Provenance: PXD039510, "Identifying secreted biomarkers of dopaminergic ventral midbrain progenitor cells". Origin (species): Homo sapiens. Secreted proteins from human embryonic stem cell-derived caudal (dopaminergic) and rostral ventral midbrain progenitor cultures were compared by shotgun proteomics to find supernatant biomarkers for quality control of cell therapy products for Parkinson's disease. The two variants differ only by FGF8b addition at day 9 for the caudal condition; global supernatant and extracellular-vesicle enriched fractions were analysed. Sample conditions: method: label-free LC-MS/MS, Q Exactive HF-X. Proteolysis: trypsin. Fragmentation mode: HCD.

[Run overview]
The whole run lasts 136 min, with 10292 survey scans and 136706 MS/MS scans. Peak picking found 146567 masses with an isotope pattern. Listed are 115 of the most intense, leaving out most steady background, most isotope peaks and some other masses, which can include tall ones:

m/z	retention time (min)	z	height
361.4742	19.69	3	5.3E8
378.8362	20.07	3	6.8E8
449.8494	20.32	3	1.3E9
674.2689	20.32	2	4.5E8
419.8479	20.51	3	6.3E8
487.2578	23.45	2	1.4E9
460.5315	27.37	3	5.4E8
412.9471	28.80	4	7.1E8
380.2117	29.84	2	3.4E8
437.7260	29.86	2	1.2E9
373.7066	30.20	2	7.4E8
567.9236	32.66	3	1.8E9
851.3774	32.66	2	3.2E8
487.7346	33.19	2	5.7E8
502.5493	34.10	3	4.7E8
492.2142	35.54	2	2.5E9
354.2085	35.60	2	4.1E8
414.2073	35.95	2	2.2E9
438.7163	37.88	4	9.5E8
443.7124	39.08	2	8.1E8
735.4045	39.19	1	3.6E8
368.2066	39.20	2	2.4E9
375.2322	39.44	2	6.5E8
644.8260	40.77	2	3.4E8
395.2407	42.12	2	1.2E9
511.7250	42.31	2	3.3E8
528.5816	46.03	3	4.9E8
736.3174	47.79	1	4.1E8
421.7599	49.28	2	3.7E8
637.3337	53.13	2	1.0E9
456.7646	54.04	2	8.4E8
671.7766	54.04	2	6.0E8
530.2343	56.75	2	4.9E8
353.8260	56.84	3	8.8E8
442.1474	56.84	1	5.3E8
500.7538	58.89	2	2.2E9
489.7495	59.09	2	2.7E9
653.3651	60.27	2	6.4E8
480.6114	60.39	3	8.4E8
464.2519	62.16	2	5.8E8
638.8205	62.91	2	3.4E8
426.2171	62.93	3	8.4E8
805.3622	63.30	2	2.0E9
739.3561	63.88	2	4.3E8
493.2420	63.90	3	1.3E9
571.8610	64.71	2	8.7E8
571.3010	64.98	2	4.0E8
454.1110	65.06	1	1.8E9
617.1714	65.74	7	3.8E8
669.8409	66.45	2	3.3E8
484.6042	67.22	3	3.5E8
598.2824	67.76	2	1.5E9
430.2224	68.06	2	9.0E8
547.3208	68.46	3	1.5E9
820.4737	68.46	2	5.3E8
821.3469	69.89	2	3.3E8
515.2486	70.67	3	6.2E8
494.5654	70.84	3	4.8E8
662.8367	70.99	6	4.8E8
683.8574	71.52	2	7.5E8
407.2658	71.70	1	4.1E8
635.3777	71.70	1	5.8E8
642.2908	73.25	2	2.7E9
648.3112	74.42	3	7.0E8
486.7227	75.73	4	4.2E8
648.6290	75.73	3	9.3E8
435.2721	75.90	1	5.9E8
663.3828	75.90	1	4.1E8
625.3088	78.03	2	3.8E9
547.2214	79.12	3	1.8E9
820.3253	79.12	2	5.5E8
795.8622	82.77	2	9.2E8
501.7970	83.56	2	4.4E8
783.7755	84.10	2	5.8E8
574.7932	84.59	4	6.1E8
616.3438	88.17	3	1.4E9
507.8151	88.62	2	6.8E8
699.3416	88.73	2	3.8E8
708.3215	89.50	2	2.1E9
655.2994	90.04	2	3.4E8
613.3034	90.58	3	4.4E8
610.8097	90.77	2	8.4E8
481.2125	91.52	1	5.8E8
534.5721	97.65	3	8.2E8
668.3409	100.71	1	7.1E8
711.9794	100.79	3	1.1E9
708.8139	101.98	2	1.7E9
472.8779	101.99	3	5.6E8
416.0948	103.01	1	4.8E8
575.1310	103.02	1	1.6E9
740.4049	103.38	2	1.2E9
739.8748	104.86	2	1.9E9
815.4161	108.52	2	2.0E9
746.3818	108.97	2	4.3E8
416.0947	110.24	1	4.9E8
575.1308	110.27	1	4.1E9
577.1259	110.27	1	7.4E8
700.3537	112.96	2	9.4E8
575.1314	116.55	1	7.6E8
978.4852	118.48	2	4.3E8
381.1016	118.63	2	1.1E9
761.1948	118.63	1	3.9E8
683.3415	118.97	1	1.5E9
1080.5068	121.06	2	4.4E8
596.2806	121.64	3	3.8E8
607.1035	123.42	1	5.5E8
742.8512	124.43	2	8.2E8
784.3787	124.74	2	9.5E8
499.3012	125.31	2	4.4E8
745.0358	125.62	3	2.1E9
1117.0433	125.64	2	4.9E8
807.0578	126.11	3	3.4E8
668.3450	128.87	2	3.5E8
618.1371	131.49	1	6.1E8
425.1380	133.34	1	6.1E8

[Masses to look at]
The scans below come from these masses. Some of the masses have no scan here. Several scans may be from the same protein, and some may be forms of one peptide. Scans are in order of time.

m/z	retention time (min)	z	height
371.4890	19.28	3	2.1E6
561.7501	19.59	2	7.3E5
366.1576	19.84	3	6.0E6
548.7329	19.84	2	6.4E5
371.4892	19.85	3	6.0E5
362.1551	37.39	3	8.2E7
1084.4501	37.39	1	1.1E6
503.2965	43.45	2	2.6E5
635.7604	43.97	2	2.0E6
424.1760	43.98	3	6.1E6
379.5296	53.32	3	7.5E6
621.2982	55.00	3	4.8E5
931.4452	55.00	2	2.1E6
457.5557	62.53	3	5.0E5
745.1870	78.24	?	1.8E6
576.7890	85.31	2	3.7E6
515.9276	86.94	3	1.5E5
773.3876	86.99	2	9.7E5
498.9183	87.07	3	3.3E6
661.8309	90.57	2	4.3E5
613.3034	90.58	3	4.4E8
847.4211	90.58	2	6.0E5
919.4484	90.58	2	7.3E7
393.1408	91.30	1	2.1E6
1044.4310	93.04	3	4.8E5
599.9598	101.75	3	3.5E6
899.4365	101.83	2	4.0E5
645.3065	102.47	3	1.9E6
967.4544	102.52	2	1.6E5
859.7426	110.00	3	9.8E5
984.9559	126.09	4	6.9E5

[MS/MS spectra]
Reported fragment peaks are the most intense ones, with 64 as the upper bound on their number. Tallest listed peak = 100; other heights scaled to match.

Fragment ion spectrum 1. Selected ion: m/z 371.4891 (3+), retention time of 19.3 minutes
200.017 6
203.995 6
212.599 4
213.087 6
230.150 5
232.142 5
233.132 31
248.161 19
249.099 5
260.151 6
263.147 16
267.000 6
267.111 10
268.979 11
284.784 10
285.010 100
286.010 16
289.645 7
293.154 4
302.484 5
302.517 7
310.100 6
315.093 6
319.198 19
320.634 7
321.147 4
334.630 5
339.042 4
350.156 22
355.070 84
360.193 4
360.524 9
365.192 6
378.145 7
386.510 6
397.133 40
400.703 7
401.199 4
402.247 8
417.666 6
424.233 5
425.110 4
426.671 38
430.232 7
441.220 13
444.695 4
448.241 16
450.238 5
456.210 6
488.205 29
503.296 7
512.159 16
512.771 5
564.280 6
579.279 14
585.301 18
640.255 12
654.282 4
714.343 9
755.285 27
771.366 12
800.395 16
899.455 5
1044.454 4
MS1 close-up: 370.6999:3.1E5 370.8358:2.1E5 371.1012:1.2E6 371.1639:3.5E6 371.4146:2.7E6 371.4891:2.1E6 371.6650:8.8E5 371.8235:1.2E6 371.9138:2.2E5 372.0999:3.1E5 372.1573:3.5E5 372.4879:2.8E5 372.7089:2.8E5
Fragment ions: 397.13 (y2); 512.16 (y3); 640.26 (y4); 320.63 (y4++); 755.29 (y5); 378.15 (y5++); 426.67 (y6++); 284.78 (y6+++); 417.67 (y6-H2O++); 350.16 (b6-NH3++); 233.13 (a2); 456.21 (internal-PDKD)
Plausible peptides:
- M[+15.9949]LPDKDC[+119.0041]R 90%
From: Cofilin-1 (CFL1, P23528)

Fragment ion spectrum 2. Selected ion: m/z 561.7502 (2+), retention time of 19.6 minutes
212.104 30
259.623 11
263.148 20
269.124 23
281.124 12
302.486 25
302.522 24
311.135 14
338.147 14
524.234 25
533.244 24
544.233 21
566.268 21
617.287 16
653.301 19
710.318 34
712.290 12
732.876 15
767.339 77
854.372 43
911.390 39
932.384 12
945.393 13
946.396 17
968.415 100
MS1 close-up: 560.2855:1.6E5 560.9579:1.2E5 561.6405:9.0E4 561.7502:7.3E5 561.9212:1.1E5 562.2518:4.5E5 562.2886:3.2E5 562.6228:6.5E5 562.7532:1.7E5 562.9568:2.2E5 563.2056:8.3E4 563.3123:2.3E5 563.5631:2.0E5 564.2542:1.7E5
Fragment ions: 566.27 (y6); 653.30 (y7); 710.32 (y8); 767.34 (y9); 854.37 (y10); 911.39 (y11); 968.42 (y12); 533.24 (y13++); 212.10 (b3); 269.12 (b4); 524.23 (y13-H2O++); 338.15 (b5-H2O)
Plausible peptides:
- GPGGSGGSGGYGGR 99%
From: Heterogeneous nuclear ribonucleoproteins A2/B1 (HNRNPA2B1, P22626)

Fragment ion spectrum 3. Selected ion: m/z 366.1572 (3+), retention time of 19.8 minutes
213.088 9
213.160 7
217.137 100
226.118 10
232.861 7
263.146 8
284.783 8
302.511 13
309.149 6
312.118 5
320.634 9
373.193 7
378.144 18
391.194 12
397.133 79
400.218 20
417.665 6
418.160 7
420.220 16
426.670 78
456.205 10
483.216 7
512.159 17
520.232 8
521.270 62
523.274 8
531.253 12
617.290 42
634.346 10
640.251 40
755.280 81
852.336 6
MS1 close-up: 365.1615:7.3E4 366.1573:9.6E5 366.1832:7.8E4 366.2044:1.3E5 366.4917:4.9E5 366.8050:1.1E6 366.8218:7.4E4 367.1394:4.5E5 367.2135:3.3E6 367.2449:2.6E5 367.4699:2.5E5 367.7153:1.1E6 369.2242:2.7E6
Compared with scan 1, the neutral mass is about 16.00 Da lighter. The peaks in common include scan 1's y2, y3, y4, y4++, y5, y5++, y6++ and y6+++.
Fragment ions: 397.13 (y2); 512.16 (y3); 640.25 (y4); 320.63 (y4++); 755.28 (y5); 378.14 (y5++); 852.34 (y6); 426.67 (y6++); 284.78 (y6+++); 483.22 (y7++); 312.12 (y4-NH3++); 417.67 (y6-H2O++); 418.16 (y6-NH3++); 217.14 (a2); 213.09 (internal-PD); 456.21 (internal-PDKD)
Plausible peptides:
- MLPDKDC[+119.0041]R 90%
From: Cofilin-1 (CFL1, P23528)

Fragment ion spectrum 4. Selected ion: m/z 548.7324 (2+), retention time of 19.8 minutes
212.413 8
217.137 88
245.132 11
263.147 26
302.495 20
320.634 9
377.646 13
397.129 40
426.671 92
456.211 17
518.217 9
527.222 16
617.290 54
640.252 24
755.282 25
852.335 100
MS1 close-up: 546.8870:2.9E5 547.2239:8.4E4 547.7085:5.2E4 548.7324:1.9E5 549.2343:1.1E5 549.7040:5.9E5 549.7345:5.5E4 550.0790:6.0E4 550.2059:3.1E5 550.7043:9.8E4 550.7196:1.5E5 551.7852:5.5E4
The same neutral mass as scan 3, in a different charge state and at about the same time. Recurring here: that scan's y2, y4, y4++, y5, y6 and y6++.
Fragment ions: 397.13 (y2); 640.25 (y4); 320.63 (y4++); 755.28 (y5); 852.34 (y6); 426.67 (y6++); 245.13 (b2); 217.14 (a2); 456.21 (internal-PDKD)
Plausible peptides:
- MLPDKDC[+119.0041]R 90%
From: Cofilin-1 (CFL1, P23528)

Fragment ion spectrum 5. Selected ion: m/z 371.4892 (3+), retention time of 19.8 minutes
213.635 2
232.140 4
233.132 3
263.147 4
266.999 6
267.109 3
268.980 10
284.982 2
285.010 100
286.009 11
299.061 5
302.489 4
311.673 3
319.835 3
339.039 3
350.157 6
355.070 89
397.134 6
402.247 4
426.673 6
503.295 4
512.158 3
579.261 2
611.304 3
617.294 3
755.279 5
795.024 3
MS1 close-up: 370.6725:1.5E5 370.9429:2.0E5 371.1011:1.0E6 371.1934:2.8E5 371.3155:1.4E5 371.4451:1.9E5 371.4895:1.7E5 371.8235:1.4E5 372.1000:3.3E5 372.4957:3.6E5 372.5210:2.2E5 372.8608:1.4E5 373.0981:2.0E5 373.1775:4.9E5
Fragment ions: 397.13 (y2); 512.16 (y3); 755.28 (y5); 426.67 (y6++); 350.16 (b6-NH3++); 233.13 (a2)
Plausible peptides:
- M[+15.9949]LPDKDC[+119.0041]R 40%
From: Cofilin-1 (CFL1, P23528), if the peptide is right

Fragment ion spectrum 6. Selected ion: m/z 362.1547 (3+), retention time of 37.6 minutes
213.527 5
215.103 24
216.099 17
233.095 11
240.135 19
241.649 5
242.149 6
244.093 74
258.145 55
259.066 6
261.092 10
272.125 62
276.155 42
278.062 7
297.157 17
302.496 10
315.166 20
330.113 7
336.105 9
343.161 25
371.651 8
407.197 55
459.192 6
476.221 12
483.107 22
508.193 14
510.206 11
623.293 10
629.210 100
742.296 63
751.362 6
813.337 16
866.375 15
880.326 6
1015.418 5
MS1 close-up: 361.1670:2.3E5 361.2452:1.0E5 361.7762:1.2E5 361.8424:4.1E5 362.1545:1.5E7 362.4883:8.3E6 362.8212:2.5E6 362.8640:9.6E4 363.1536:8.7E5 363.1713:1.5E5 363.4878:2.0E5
Fragment ions: 276.16 (y2); 407.20 (y3); 629.21 (y4); 742.30 (y5); 371.65 (y5++); 813.34 (y6); 215.10 (b2); 272.13 (b3); 343.16 (b4); 258.15 (y2-H2O); 315.17 (a4); 233.10 (internal-ME-CO); 242.15 (internal-GAL); 244.09 (internal-DGA); 261.09 (internal-ME); 336.11 (internal-LC[+119.0041]); 483.11 (internal-C[+119.0041]ME)
Plausible peptides:
- VDGALC[+119.0041]MEK 90%
From: Hemopexin (HPX, P02790)

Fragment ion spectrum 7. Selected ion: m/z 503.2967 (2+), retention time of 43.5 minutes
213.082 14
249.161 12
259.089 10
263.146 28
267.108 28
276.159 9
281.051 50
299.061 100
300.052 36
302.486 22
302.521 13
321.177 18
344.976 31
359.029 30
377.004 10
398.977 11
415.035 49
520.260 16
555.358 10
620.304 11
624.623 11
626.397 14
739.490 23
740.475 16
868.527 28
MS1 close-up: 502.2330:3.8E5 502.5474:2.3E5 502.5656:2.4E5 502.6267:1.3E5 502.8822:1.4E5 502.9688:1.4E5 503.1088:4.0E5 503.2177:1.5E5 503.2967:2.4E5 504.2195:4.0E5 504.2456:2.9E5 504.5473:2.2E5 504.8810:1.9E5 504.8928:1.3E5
Fragment ions: 555.36 (y5); 626.40 (y6); 739.49 (y7); 868.53 (y8); 267.11 (b2)
Plausible peptides:
- HEIAPGIIR 99%
From: Carbohydrate sulfotransferase 10 (CHST10, O43529)

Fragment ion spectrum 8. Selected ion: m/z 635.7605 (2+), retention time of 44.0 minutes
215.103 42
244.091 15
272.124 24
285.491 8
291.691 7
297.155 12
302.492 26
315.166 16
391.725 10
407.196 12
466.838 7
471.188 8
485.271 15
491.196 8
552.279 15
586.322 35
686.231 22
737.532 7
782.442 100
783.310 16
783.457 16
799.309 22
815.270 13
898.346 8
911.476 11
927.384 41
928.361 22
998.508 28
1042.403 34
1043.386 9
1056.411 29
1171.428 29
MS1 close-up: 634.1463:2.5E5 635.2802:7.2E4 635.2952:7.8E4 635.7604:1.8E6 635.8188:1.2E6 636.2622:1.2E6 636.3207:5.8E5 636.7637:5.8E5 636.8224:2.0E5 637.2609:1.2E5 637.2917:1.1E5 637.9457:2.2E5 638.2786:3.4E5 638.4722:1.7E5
Relative to scan 6, the neutral mass is about 186.06 Da heavier. Shared peaks include that scan's b2, b3 and y3. Moved by the same mass: that scan's y4 to 815.27, y5 to 928.36.
Fragment ions: 407.20 (y3); 815.27 (y4); 928.36 (y5); 1056.41 (y7); 1171.43 (y8); 215.10 (b2); 272.12 (b3); 491.20 (y6-H2O++); 244.09 (internal-DGA)
Plausible peptides:
- VDGALC[+305.0682]MEK 90%
From: Hemopexin (HPX, P02790)

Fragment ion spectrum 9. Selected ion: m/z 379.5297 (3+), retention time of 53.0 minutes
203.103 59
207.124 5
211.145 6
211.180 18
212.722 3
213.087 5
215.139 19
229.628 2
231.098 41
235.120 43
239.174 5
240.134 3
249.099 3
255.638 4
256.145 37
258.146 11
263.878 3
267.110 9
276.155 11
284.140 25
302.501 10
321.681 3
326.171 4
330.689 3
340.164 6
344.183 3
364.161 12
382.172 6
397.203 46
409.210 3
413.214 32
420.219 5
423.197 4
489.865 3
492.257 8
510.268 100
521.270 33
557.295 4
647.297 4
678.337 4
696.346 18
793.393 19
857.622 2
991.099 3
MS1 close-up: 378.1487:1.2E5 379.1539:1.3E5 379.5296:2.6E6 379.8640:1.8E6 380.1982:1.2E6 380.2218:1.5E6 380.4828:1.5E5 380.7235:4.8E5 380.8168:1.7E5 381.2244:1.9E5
Fragment ions: 276.16 (y2); 413.21 (y3); 510.27 (y4); 255.64 (y4++); 696.35 (y5); 793.39 (y6); 397.20 (y6++); 231.10 (b2); 344.18 (b3); 258.15 (y2-H2O); 492.26 (y4-H2O); 678.34 (y5-H2O); 340.16 (y5-NH3++); 213.09 (b2-H2O); 326.17 (b3-H2O); 203.10 (a2); 207.12 (internal-PH-CO); 211.15 (internal-LP); 235.12 (internal-PH); 249.10 (internal-HE-H2O); 256.15 (internal-PW-CO); 267.11 (internal-HE); 284.14 (internal-PW); 364.16 (internal-PHE); 647.30 (internal-PWPHE)
Plausible peptides:
- TELPWPHEK 99%
From: Hemopexin (HPX, P02790)

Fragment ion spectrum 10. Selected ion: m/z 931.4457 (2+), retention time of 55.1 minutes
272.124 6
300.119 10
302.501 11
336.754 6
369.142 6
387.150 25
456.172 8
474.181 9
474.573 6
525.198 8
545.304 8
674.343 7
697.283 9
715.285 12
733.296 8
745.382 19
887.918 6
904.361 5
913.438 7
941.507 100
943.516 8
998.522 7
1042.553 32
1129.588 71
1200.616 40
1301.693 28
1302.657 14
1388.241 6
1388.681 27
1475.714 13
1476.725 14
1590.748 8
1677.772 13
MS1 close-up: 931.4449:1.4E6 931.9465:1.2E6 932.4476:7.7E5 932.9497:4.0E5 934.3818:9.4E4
Fragment ions: 545.30 (y4); 674.34 (y5); 745.38 (y6); 941.51 (y8); 1042.55 (y9); 1129.59 (y10); 1200.62 (y11); 1388.68 (y13); 1475.71 (y14); 1590.75 (y15); 1677.77 (y16); 887.92 (y17++); 272.12 (b3); 387.15 (b4); 474.18 (b5); 733.30 (b8); 369.14 (b4-H2O); 456.17 (b5-H2O); 715.29 (b8-H2O); 300.12 (internal-PSD); 1476.73 (y14 13C)
Plausible peptides:
- SPSDSSTASTPVAEQIER 99%
From: Drebrin (DBN1, Q16643)

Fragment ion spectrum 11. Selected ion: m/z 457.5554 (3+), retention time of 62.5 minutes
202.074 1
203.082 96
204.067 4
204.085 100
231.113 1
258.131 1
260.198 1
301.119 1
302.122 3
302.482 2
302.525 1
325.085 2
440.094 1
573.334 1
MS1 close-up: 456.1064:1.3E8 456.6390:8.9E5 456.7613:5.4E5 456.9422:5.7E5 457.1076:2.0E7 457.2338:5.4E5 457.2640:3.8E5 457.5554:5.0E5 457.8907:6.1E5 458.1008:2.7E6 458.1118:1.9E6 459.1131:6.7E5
Fragment ions: 260.20 (y2)
Plausible peptides:
- FDEVTAEAM[+15.9949]TLK 60%
From: Titin (TTN, Q8WZ42), if the peptide is right

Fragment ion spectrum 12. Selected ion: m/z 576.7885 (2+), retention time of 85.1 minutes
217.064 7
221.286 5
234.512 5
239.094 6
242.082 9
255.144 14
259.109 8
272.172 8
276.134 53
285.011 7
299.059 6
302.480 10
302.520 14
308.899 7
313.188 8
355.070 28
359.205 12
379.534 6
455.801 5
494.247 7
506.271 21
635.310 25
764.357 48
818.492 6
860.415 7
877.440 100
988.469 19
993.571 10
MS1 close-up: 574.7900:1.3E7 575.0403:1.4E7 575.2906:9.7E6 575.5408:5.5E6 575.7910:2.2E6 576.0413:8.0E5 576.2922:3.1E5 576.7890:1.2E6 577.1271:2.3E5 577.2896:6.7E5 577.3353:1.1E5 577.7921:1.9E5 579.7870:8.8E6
Fragment ions: 272.17 (y2); 359.21 (y3); 506.27 (y4); 635.31 (y5); 764.36 (y6); 877.44 (y7); 276.13 (b2); 255.14 (y2-NH3); 860.42 (y7-NH3); 988.47 (y8-NH3); 494.25 (y8-H2O++); 259.11 (b2-NH3)
Plausible peptides:
- FQLEEFSPR 99%
From: Cell adhesion molecule 4 (CADM4, Q8NFZ8)

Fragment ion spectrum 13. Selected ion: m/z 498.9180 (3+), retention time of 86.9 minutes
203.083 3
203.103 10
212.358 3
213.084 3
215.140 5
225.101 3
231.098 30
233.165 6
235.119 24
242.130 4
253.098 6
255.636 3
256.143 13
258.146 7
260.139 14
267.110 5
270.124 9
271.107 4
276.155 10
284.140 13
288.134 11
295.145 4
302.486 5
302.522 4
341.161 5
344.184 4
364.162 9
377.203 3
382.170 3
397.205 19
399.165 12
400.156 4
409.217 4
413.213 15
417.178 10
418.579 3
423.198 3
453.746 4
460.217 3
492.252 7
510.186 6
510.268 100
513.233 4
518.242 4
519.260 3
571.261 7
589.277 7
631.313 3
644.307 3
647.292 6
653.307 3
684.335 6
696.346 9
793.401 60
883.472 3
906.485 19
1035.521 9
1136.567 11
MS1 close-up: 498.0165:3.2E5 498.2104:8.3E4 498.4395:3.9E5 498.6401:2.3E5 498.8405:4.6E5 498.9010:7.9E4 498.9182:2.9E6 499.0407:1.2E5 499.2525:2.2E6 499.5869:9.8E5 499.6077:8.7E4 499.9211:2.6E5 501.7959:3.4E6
Compared with scan 9, this peptide measures about 358.16 Da heavier. The peaks in common include that scan's y2, y3, y4, y4++, y5, y6 and y6++.
Fragment ions: 276.16 (y2); 413.21 (y3); 510.27 (y4); 255.64 (y4++); 696.35 (y5); 793.40 (y6); 397.21 (y6++); 906.49 (y7); 453.75 (y7++); 1035.52 (y8); 1136.57 (y9); 460.22 (b4); 258.15 (y2-H2O); 492.25 (y4-H2O); 653.31 (y10-NH3++); 341.16 (b3-H2O); 571.26 (b5-H2O); 684.34 (b6-H2O); 203.10 (internal-TE-CO); 231.10 (internal-TE); 235.12 (internal-PH); 256.14 (internal-PW-CO); 260.14 (internal-TW-CO); 267.11 (internal-HE); 270.12 (internal-TW-H2O); 284.14 (internal-PW); 288.13 (internal-TW); 344.18 (internal-TEL); 364.16 (internal-PHE); 399.17 (internal-WTE-H2O); 417.18 (internal-WTE); 647.29 (internal-PWPHE)
Plausible peptides:
- ATWTELPWPHEK 99%
From: Hemopexin (HPX, P02790)

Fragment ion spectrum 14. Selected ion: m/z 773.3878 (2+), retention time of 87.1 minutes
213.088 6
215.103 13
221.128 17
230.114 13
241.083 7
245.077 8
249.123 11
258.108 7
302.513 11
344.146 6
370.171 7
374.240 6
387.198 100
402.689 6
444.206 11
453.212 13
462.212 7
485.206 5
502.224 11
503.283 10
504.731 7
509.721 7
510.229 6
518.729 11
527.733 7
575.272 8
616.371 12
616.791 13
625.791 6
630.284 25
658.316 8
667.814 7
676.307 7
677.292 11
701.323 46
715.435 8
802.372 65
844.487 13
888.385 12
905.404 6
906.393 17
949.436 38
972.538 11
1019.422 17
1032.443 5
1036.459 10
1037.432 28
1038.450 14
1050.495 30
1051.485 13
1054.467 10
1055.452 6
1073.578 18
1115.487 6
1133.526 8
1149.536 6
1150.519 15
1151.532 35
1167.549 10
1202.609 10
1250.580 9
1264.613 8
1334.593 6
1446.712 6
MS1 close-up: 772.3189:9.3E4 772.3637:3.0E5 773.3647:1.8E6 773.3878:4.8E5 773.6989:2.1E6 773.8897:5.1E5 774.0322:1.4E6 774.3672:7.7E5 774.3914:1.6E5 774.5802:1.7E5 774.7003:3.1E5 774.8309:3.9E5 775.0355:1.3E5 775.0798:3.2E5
Fragment ions: 374.24 (y3); 503.28 (y4); 616.37 (y5); 715.44 (y6); 972.54 (y8); 1073.58 (y9); 215.10 (b2); 344.15 (b3)
Plausible peptides:
- VDEETQEVLENLK 90%
From: 45 kDa calcium-binding protein (SDF4, Q9BRK5)

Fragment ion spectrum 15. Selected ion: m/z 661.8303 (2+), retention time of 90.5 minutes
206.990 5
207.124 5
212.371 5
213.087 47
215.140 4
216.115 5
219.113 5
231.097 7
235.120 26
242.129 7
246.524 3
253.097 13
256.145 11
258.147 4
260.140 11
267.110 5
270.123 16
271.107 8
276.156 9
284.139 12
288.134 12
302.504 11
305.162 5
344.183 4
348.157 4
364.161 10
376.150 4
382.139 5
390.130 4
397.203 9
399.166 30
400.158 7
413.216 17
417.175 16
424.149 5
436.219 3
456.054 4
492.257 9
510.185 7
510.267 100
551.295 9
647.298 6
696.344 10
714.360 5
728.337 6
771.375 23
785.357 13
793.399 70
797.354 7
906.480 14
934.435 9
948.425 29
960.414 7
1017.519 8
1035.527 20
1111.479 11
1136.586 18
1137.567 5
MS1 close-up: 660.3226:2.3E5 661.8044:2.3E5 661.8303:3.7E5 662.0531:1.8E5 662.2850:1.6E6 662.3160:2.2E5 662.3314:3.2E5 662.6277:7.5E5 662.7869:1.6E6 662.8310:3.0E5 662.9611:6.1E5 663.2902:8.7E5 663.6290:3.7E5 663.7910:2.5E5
Compared with scan 13, the neutral mass is about 172.09 Da lighter. Shared peaks include that scan's y3, y4, y5, y6, y6++, y7, y8 and y9. Shifted by that mass: scan 13's b4 to 288.13 (b2 here).
Fragment ions: 276.16 (y2); 413.22 (y3); 510.27 (y4); 696.34 (y5); 793.40 (y6); 397.20 (y6++); 906.48 (y7); 1035.53 (y8); 1136.59 (y9); 288.13 (b2); 417.18 (b3); 258.15 (y2-H2O); 492.26 (y4-H2O); 1017.52 (y8-H2O); 270.12 (b2-H2O); 399.17 (b3-H2O); 260.14 (a2); 207.12 (internal-PH-CO); 213.09 (internal-TE-H2O); 231.10 (internal-TE); 235.12 (internal-PH); 256.15 (internal-PW-CO); 267.11 (internal-HE); 284.14 (internal-PW); 344.18 (internal-TEL); 364.16 (internal-PHE); 647.30 (internal-PWPHE)
Plausible peptides:
- WTELPWPHEK 99%
From: Hemopexin (HPX, P02790)

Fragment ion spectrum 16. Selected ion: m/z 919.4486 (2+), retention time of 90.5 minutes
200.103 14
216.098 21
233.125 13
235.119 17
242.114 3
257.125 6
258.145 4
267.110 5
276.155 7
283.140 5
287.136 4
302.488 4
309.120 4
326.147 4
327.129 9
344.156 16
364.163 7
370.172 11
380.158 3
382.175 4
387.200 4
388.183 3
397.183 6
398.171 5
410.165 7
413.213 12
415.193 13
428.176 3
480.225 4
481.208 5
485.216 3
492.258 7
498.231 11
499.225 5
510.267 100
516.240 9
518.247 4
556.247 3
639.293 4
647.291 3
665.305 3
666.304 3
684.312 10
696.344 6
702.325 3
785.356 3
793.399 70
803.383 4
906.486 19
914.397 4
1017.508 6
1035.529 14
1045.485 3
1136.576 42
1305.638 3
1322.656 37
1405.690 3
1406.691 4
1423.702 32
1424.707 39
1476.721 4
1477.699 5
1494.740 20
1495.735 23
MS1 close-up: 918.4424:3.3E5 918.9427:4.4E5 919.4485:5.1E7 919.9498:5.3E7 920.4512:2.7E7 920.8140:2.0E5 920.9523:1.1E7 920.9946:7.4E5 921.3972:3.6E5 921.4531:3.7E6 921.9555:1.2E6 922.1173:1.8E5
Compared with scan 13, this peptide measures about 343.15 Da heavier. Shared peaks include scan 13's y2, y3, y4, y5, y6, y7, y8 and y9.
Fragment ions: 276.16 (y2); 413.21 (y3); 510.27 (y4); 696.34 (y5); 793.40 (y6); 906.49 (y7); 1035.53 (y8); 1136.58 (y9); 1322.66 (y10); 1423.70 (y11); 1494.74 (y12); 216.10 (b3); 344.16 (b4); 415.19 (b5); 516.24 (b6); 702.33 (b7); 1045.49 (b10); 258.15 (y2-H2O); 492.26 (y4-H2O); 1017.51 (y8-H2O); 1305.64 (y10-NH3); 1405.69 (y11-H2O); 1406.69 (y11-NH3); 1476.72 (y12-H2O); 1477.70 (y12-NH3); 326.15 (b4-H2O); 327.13 (b4-NH3); 397.18 (b5-H2O); 398.17 (b5-NH3); 498.23 (b6-H2O); 684.31 (b7-H2O); 785.36 (b8-H2O); 914.40 (b9-H2O); 387.20 (a5); 200.10 (internal-AQ); 235.12 (internal-PH); 257.13 (internal-GAQ); 267.11 (internal-HE); 364.16 (internal-PHE); 647.29 (internal-PWPHE); 1424.71 (y11 13C); 1495.74 (y12 13C)
Plausible peptides:
- SGAQATWTELPWPHEK 99%
From: Hemopexin (HPX, P02790)

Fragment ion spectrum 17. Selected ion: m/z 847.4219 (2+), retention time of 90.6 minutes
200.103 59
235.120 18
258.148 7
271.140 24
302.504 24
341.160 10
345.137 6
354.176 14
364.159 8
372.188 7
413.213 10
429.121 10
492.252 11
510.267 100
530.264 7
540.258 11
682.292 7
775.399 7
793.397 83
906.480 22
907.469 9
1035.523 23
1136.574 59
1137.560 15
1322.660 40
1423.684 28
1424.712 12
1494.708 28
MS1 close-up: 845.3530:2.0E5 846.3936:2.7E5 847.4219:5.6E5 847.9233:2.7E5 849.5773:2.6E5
Compared with scan 16, the neutral mass is about 144.05 Da lighter. The two peak together, so the shorter may have broken off the longer in the ion source. Shared peaks include scan 16's y3, y4, y6, y7, y8, y9, y10 and y11. Shifted by that mass: scan 16's b4 to 200.10 (b2 here), b5 to 271.14 (b3 here), b6 to 372.19 (b4 here).
Fragment ions: 413.21 (y3); 510.27 (y4); 793.40 (y6); 906.48 (y7); 1035.52 (y8); 1136.57 (y9); 1322.66 (y10); 1423.68 (y11); 200.10 (b2); 271.14 (b3); 372.19 (b4); 258.15 (y2-H2O); 492.25 (y4-H2O); 354.18 (b4-H2O); 540.26 (b5-H2O); 235.12 (internal-PH); 364.16 (internal-PHE)
Plausible peptides:
- AQATWTELPWPHEK 99%
From: Hemopexin (HPX, P02790)

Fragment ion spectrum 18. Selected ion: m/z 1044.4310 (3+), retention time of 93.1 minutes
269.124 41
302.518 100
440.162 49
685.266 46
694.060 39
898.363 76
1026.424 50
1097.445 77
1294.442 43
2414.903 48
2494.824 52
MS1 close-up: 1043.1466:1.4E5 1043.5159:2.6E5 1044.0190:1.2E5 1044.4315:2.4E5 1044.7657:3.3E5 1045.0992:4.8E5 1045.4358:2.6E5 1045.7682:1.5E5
Fragment ions: 440.16 (y3); 898.36 (y7); 1026.42 (y8); 1097.45 (y9); 685.27 (b7-H2O)
Plausible peptides:
- EGTQASEGYFSQSQEEEFAQSEELC[+119.0041]AK 35%
From: Drebrin (DBN1, Q16643), if the peptide is right

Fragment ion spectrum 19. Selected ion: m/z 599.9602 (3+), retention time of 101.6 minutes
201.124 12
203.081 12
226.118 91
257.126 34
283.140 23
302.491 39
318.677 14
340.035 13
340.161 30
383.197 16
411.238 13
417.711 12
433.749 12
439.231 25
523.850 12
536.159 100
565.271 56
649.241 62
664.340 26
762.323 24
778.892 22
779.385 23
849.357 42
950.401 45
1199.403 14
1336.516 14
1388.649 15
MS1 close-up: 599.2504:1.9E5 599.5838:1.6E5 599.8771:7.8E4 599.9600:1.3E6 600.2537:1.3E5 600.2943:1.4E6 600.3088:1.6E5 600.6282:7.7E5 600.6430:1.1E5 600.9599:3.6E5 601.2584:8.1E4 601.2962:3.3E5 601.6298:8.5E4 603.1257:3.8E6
Fragment ions: 257.13 (y2); 536.16 (y4); 649.24 (y5); 762.32 (y6); 849.36 (y7); 950.40 (y8); 1388.65 (y12); 201.12 (internal-VT); 226.12 (internal-PQ); 340.16 (internal-PQN); 439.23 (internal-PQNV); 565.27 (internal-PQPQN); 664.34 (internal-PQPQNV)
Plausible peptides:
- ALPQPQNVTSLLGC[+119.0041]TH 40%
From: Hemopexin (HPX, P02790), if the peptide is right

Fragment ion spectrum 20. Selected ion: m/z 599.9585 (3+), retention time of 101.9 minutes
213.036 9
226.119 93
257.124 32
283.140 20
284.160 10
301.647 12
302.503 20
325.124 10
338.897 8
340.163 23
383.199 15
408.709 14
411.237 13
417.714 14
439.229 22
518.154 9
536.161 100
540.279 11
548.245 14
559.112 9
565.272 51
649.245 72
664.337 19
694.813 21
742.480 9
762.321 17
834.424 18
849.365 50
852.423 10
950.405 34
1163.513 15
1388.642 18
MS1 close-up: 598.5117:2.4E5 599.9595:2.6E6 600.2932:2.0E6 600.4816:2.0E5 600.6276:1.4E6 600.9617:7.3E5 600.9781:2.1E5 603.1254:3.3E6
Fragment ions: 257.12 (y2); 536.16 (y4); 649.25 (y5); 325.12 (y5++); 762.32 (y6); 849.37 (y7); 950.41 (y8); 1163.51 (y10); 1388.64 (y12); 694.81 (y12++); 518.15 (y4-H2O); 226.12 (internal-PQ); 340.16 (internal-PQN); 439.23 (internal-PQNV); 540.28 (internal-PQNVT); 565.27 (internal-PQPQN); 664.34 (internal-PQPQNV)
Plausible peptides:
- ALPQPQNVTSLLGC[+119.0041]TH 85%
From: Hemopexin (HPX, P02790)

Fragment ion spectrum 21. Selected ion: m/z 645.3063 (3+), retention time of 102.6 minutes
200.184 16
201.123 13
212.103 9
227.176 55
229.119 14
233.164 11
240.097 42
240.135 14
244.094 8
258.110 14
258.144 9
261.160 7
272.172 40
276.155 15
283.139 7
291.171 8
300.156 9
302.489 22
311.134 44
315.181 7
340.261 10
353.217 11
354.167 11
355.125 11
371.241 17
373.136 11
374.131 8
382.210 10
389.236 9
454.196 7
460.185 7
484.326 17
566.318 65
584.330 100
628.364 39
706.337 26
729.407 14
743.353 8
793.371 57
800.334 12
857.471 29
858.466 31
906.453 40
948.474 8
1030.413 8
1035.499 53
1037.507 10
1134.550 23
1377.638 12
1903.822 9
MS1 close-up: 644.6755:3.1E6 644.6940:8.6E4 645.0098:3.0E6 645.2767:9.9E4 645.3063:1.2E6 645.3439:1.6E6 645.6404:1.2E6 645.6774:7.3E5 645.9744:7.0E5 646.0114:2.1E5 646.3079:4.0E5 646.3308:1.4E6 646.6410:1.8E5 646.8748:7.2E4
Fragment ions: 272.17 (y2); 371.24 (y3); 484.33 (y4); 706.34 (y5); 793.37 (y6); 906.45 (y7); 1035.50 (y8); 1134.55 (y9); 1377.64 (y12); 258.11 (b2); 800.33 (b8); 240.10 (b2-H2O); 311.13 (b3-H2O); 244.09 (internal-EGG); 300.16 (internal-AVE); 373.14 (internal-EGGE)
Plausible peptides:
- EQAVEGGEVELSC[+119.0041]LVPR 90%
From: Cell adhesion molecule 4 (CADM4, Q8NFZ8)

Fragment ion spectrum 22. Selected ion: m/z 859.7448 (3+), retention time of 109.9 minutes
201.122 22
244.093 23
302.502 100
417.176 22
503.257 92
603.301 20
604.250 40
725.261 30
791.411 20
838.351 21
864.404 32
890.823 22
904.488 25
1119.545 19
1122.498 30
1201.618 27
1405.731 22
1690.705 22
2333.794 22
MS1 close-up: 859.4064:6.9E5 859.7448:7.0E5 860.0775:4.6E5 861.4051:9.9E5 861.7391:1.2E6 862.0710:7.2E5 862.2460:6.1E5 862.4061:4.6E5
Fragment ions: no ion series assigned
Plausible peptides: none found

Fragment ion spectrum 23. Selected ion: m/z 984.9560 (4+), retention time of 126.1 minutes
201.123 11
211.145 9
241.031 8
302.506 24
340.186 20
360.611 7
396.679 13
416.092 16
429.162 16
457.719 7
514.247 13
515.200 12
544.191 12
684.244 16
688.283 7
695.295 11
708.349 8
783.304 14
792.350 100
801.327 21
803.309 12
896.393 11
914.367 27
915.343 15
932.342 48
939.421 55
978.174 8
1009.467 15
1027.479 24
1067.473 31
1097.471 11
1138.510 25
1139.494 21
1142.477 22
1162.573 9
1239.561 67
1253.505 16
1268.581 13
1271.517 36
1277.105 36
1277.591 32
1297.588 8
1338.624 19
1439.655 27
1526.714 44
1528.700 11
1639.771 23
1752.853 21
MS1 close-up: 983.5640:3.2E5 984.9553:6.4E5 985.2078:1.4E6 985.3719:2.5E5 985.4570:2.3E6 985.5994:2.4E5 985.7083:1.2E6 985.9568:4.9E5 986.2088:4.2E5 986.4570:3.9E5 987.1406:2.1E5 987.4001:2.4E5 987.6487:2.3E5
Fragment ions: 695.30 (y6); 792.35 (y7); 396.68 (y7++); 939.42 (y8); 1067.47 (y9); 1138.51 (y10); 1239.56 (y11); 1338.62 (y12); 1439.66 (y13); 1526.71 (y14); 1639.77 (y15); 1752.85 (y16); 1277.11 (y24++); 201.12 (b2); 688.28 (b6); 803.31 (b7); 932.34 (b8); 1142.48 (b10); 1271.52 (b11); 1268.58 (y24-NH3++); 1253.51 (b11-H2O); 211.15 (internal-PI); 340.19 (internal-EPI); 429.16 (internal-PSED); 544.19 (internal-PSEDD)
Plausible peptides:
- VTEDENDEPIEIPSEDDGTVLLSTVTAQFPGAC[+119.0041]GLR 80%
From: TAR DNA-binding protein 43 (TARDBP, Q13148), if the peptide is right

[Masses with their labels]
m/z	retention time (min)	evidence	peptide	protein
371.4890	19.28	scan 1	M[+15.9949]LPDKDC[+119.0041]R	CFL1
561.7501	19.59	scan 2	GPGGSGGSGGYGGR	HNRNPA2B1
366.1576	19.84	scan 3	MLPDKDC[+119.0041]R	CFL1
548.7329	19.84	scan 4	MLPDKDC[+119.0041]R	CFL1
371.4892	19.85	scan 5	M[+15.9949]LPDKDC[+119.0041]R (only a guess)	CFL1, if the peptide is right
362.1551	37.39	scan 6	VDGALC[+119.0041]MEK	HPX
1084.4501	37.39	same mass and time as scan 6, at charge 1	VDGALC[+119.0041]MEK	HPX
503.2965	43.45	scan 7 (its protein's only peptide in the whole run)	HEIAPGIIR	CHST10 (rests on one peptide)
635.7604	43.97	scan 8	VDGALC[+305.0682]MEK	HPX
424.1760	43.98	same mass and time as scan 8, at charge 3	VDGALC[+305.0682]MEK	HPX
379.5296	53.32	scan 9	TELPWPHEK	HPX
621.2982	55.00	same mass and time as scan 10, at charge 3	SPSDSSTASTPVAEQIER	DBN1
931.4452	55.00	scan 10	SPSDSSTASTPVAEQIER	DBN1
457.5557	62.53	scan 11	FDEVTAEAM[+15.9949]TLK (uncertain)	TTN, if the peptide is right
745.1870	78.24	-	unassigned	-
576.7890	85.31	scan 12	FQLEEFSPR	CADM4
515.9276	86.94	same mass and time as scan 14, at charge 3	VDEETQEVLENLK	SDF4
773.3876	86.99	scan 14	VDEETQEVLENLK	SDF4
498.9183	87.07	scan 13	ATWTELPWPHEK	HPX
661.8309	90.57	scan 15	WTELPWPHEK	HPX
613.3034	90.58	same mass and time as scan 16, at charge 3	SGAQATWTELPWPHEK	HPX
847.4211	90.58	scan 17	AQATWTELPWPHEK	HPX
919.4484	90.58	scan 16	SGAQATWTELPWPHEK	HPX
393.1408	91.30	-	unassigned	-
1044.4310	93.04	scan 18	EGTQASEGYFSQSQEEEFAQSEELC[+119.0041]AK (only a guess)	DBN1, if the peptide is right
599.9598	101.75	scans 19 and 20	ALPQPQNVTSLLGC[+119.0041]TH	HPX
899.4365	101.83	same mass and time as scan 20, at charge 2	ALPQPQNVTSLLGC[+119.0041]TH	HPX
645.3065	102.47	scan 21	EQAVEGGEVELSC[+119.0041]LVPR	CADM4
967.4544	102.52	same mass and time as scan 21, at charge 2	EQAVEGGEVELSC[+119.0041]LVPR	CADM4
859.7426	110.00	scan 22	unassigned	-
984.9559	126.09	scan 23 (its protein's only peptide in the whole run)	VTEDENDEPIEIPSEDDGTVLLSTVTAQFPGAC[+119.0041]GLR (uncertain)	TARDBP, if the peptide is right (rests on one peptide)

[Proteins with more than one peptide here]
- Scans 6, 8, 9, 13, 15, 16, 17 and 20: 7 peptides of Hemopexin (HPX, P02790). These scans cover residues 387-411 and 447-462 of its 462 residues. Scan 19 may belong here too.
- Scans 12 and 21: 2 peptides of Cell adhesion molecule 4 (CADM4, Q8NFZ8). These scans cover residues 77-85 and 133-149 of its 388 residues.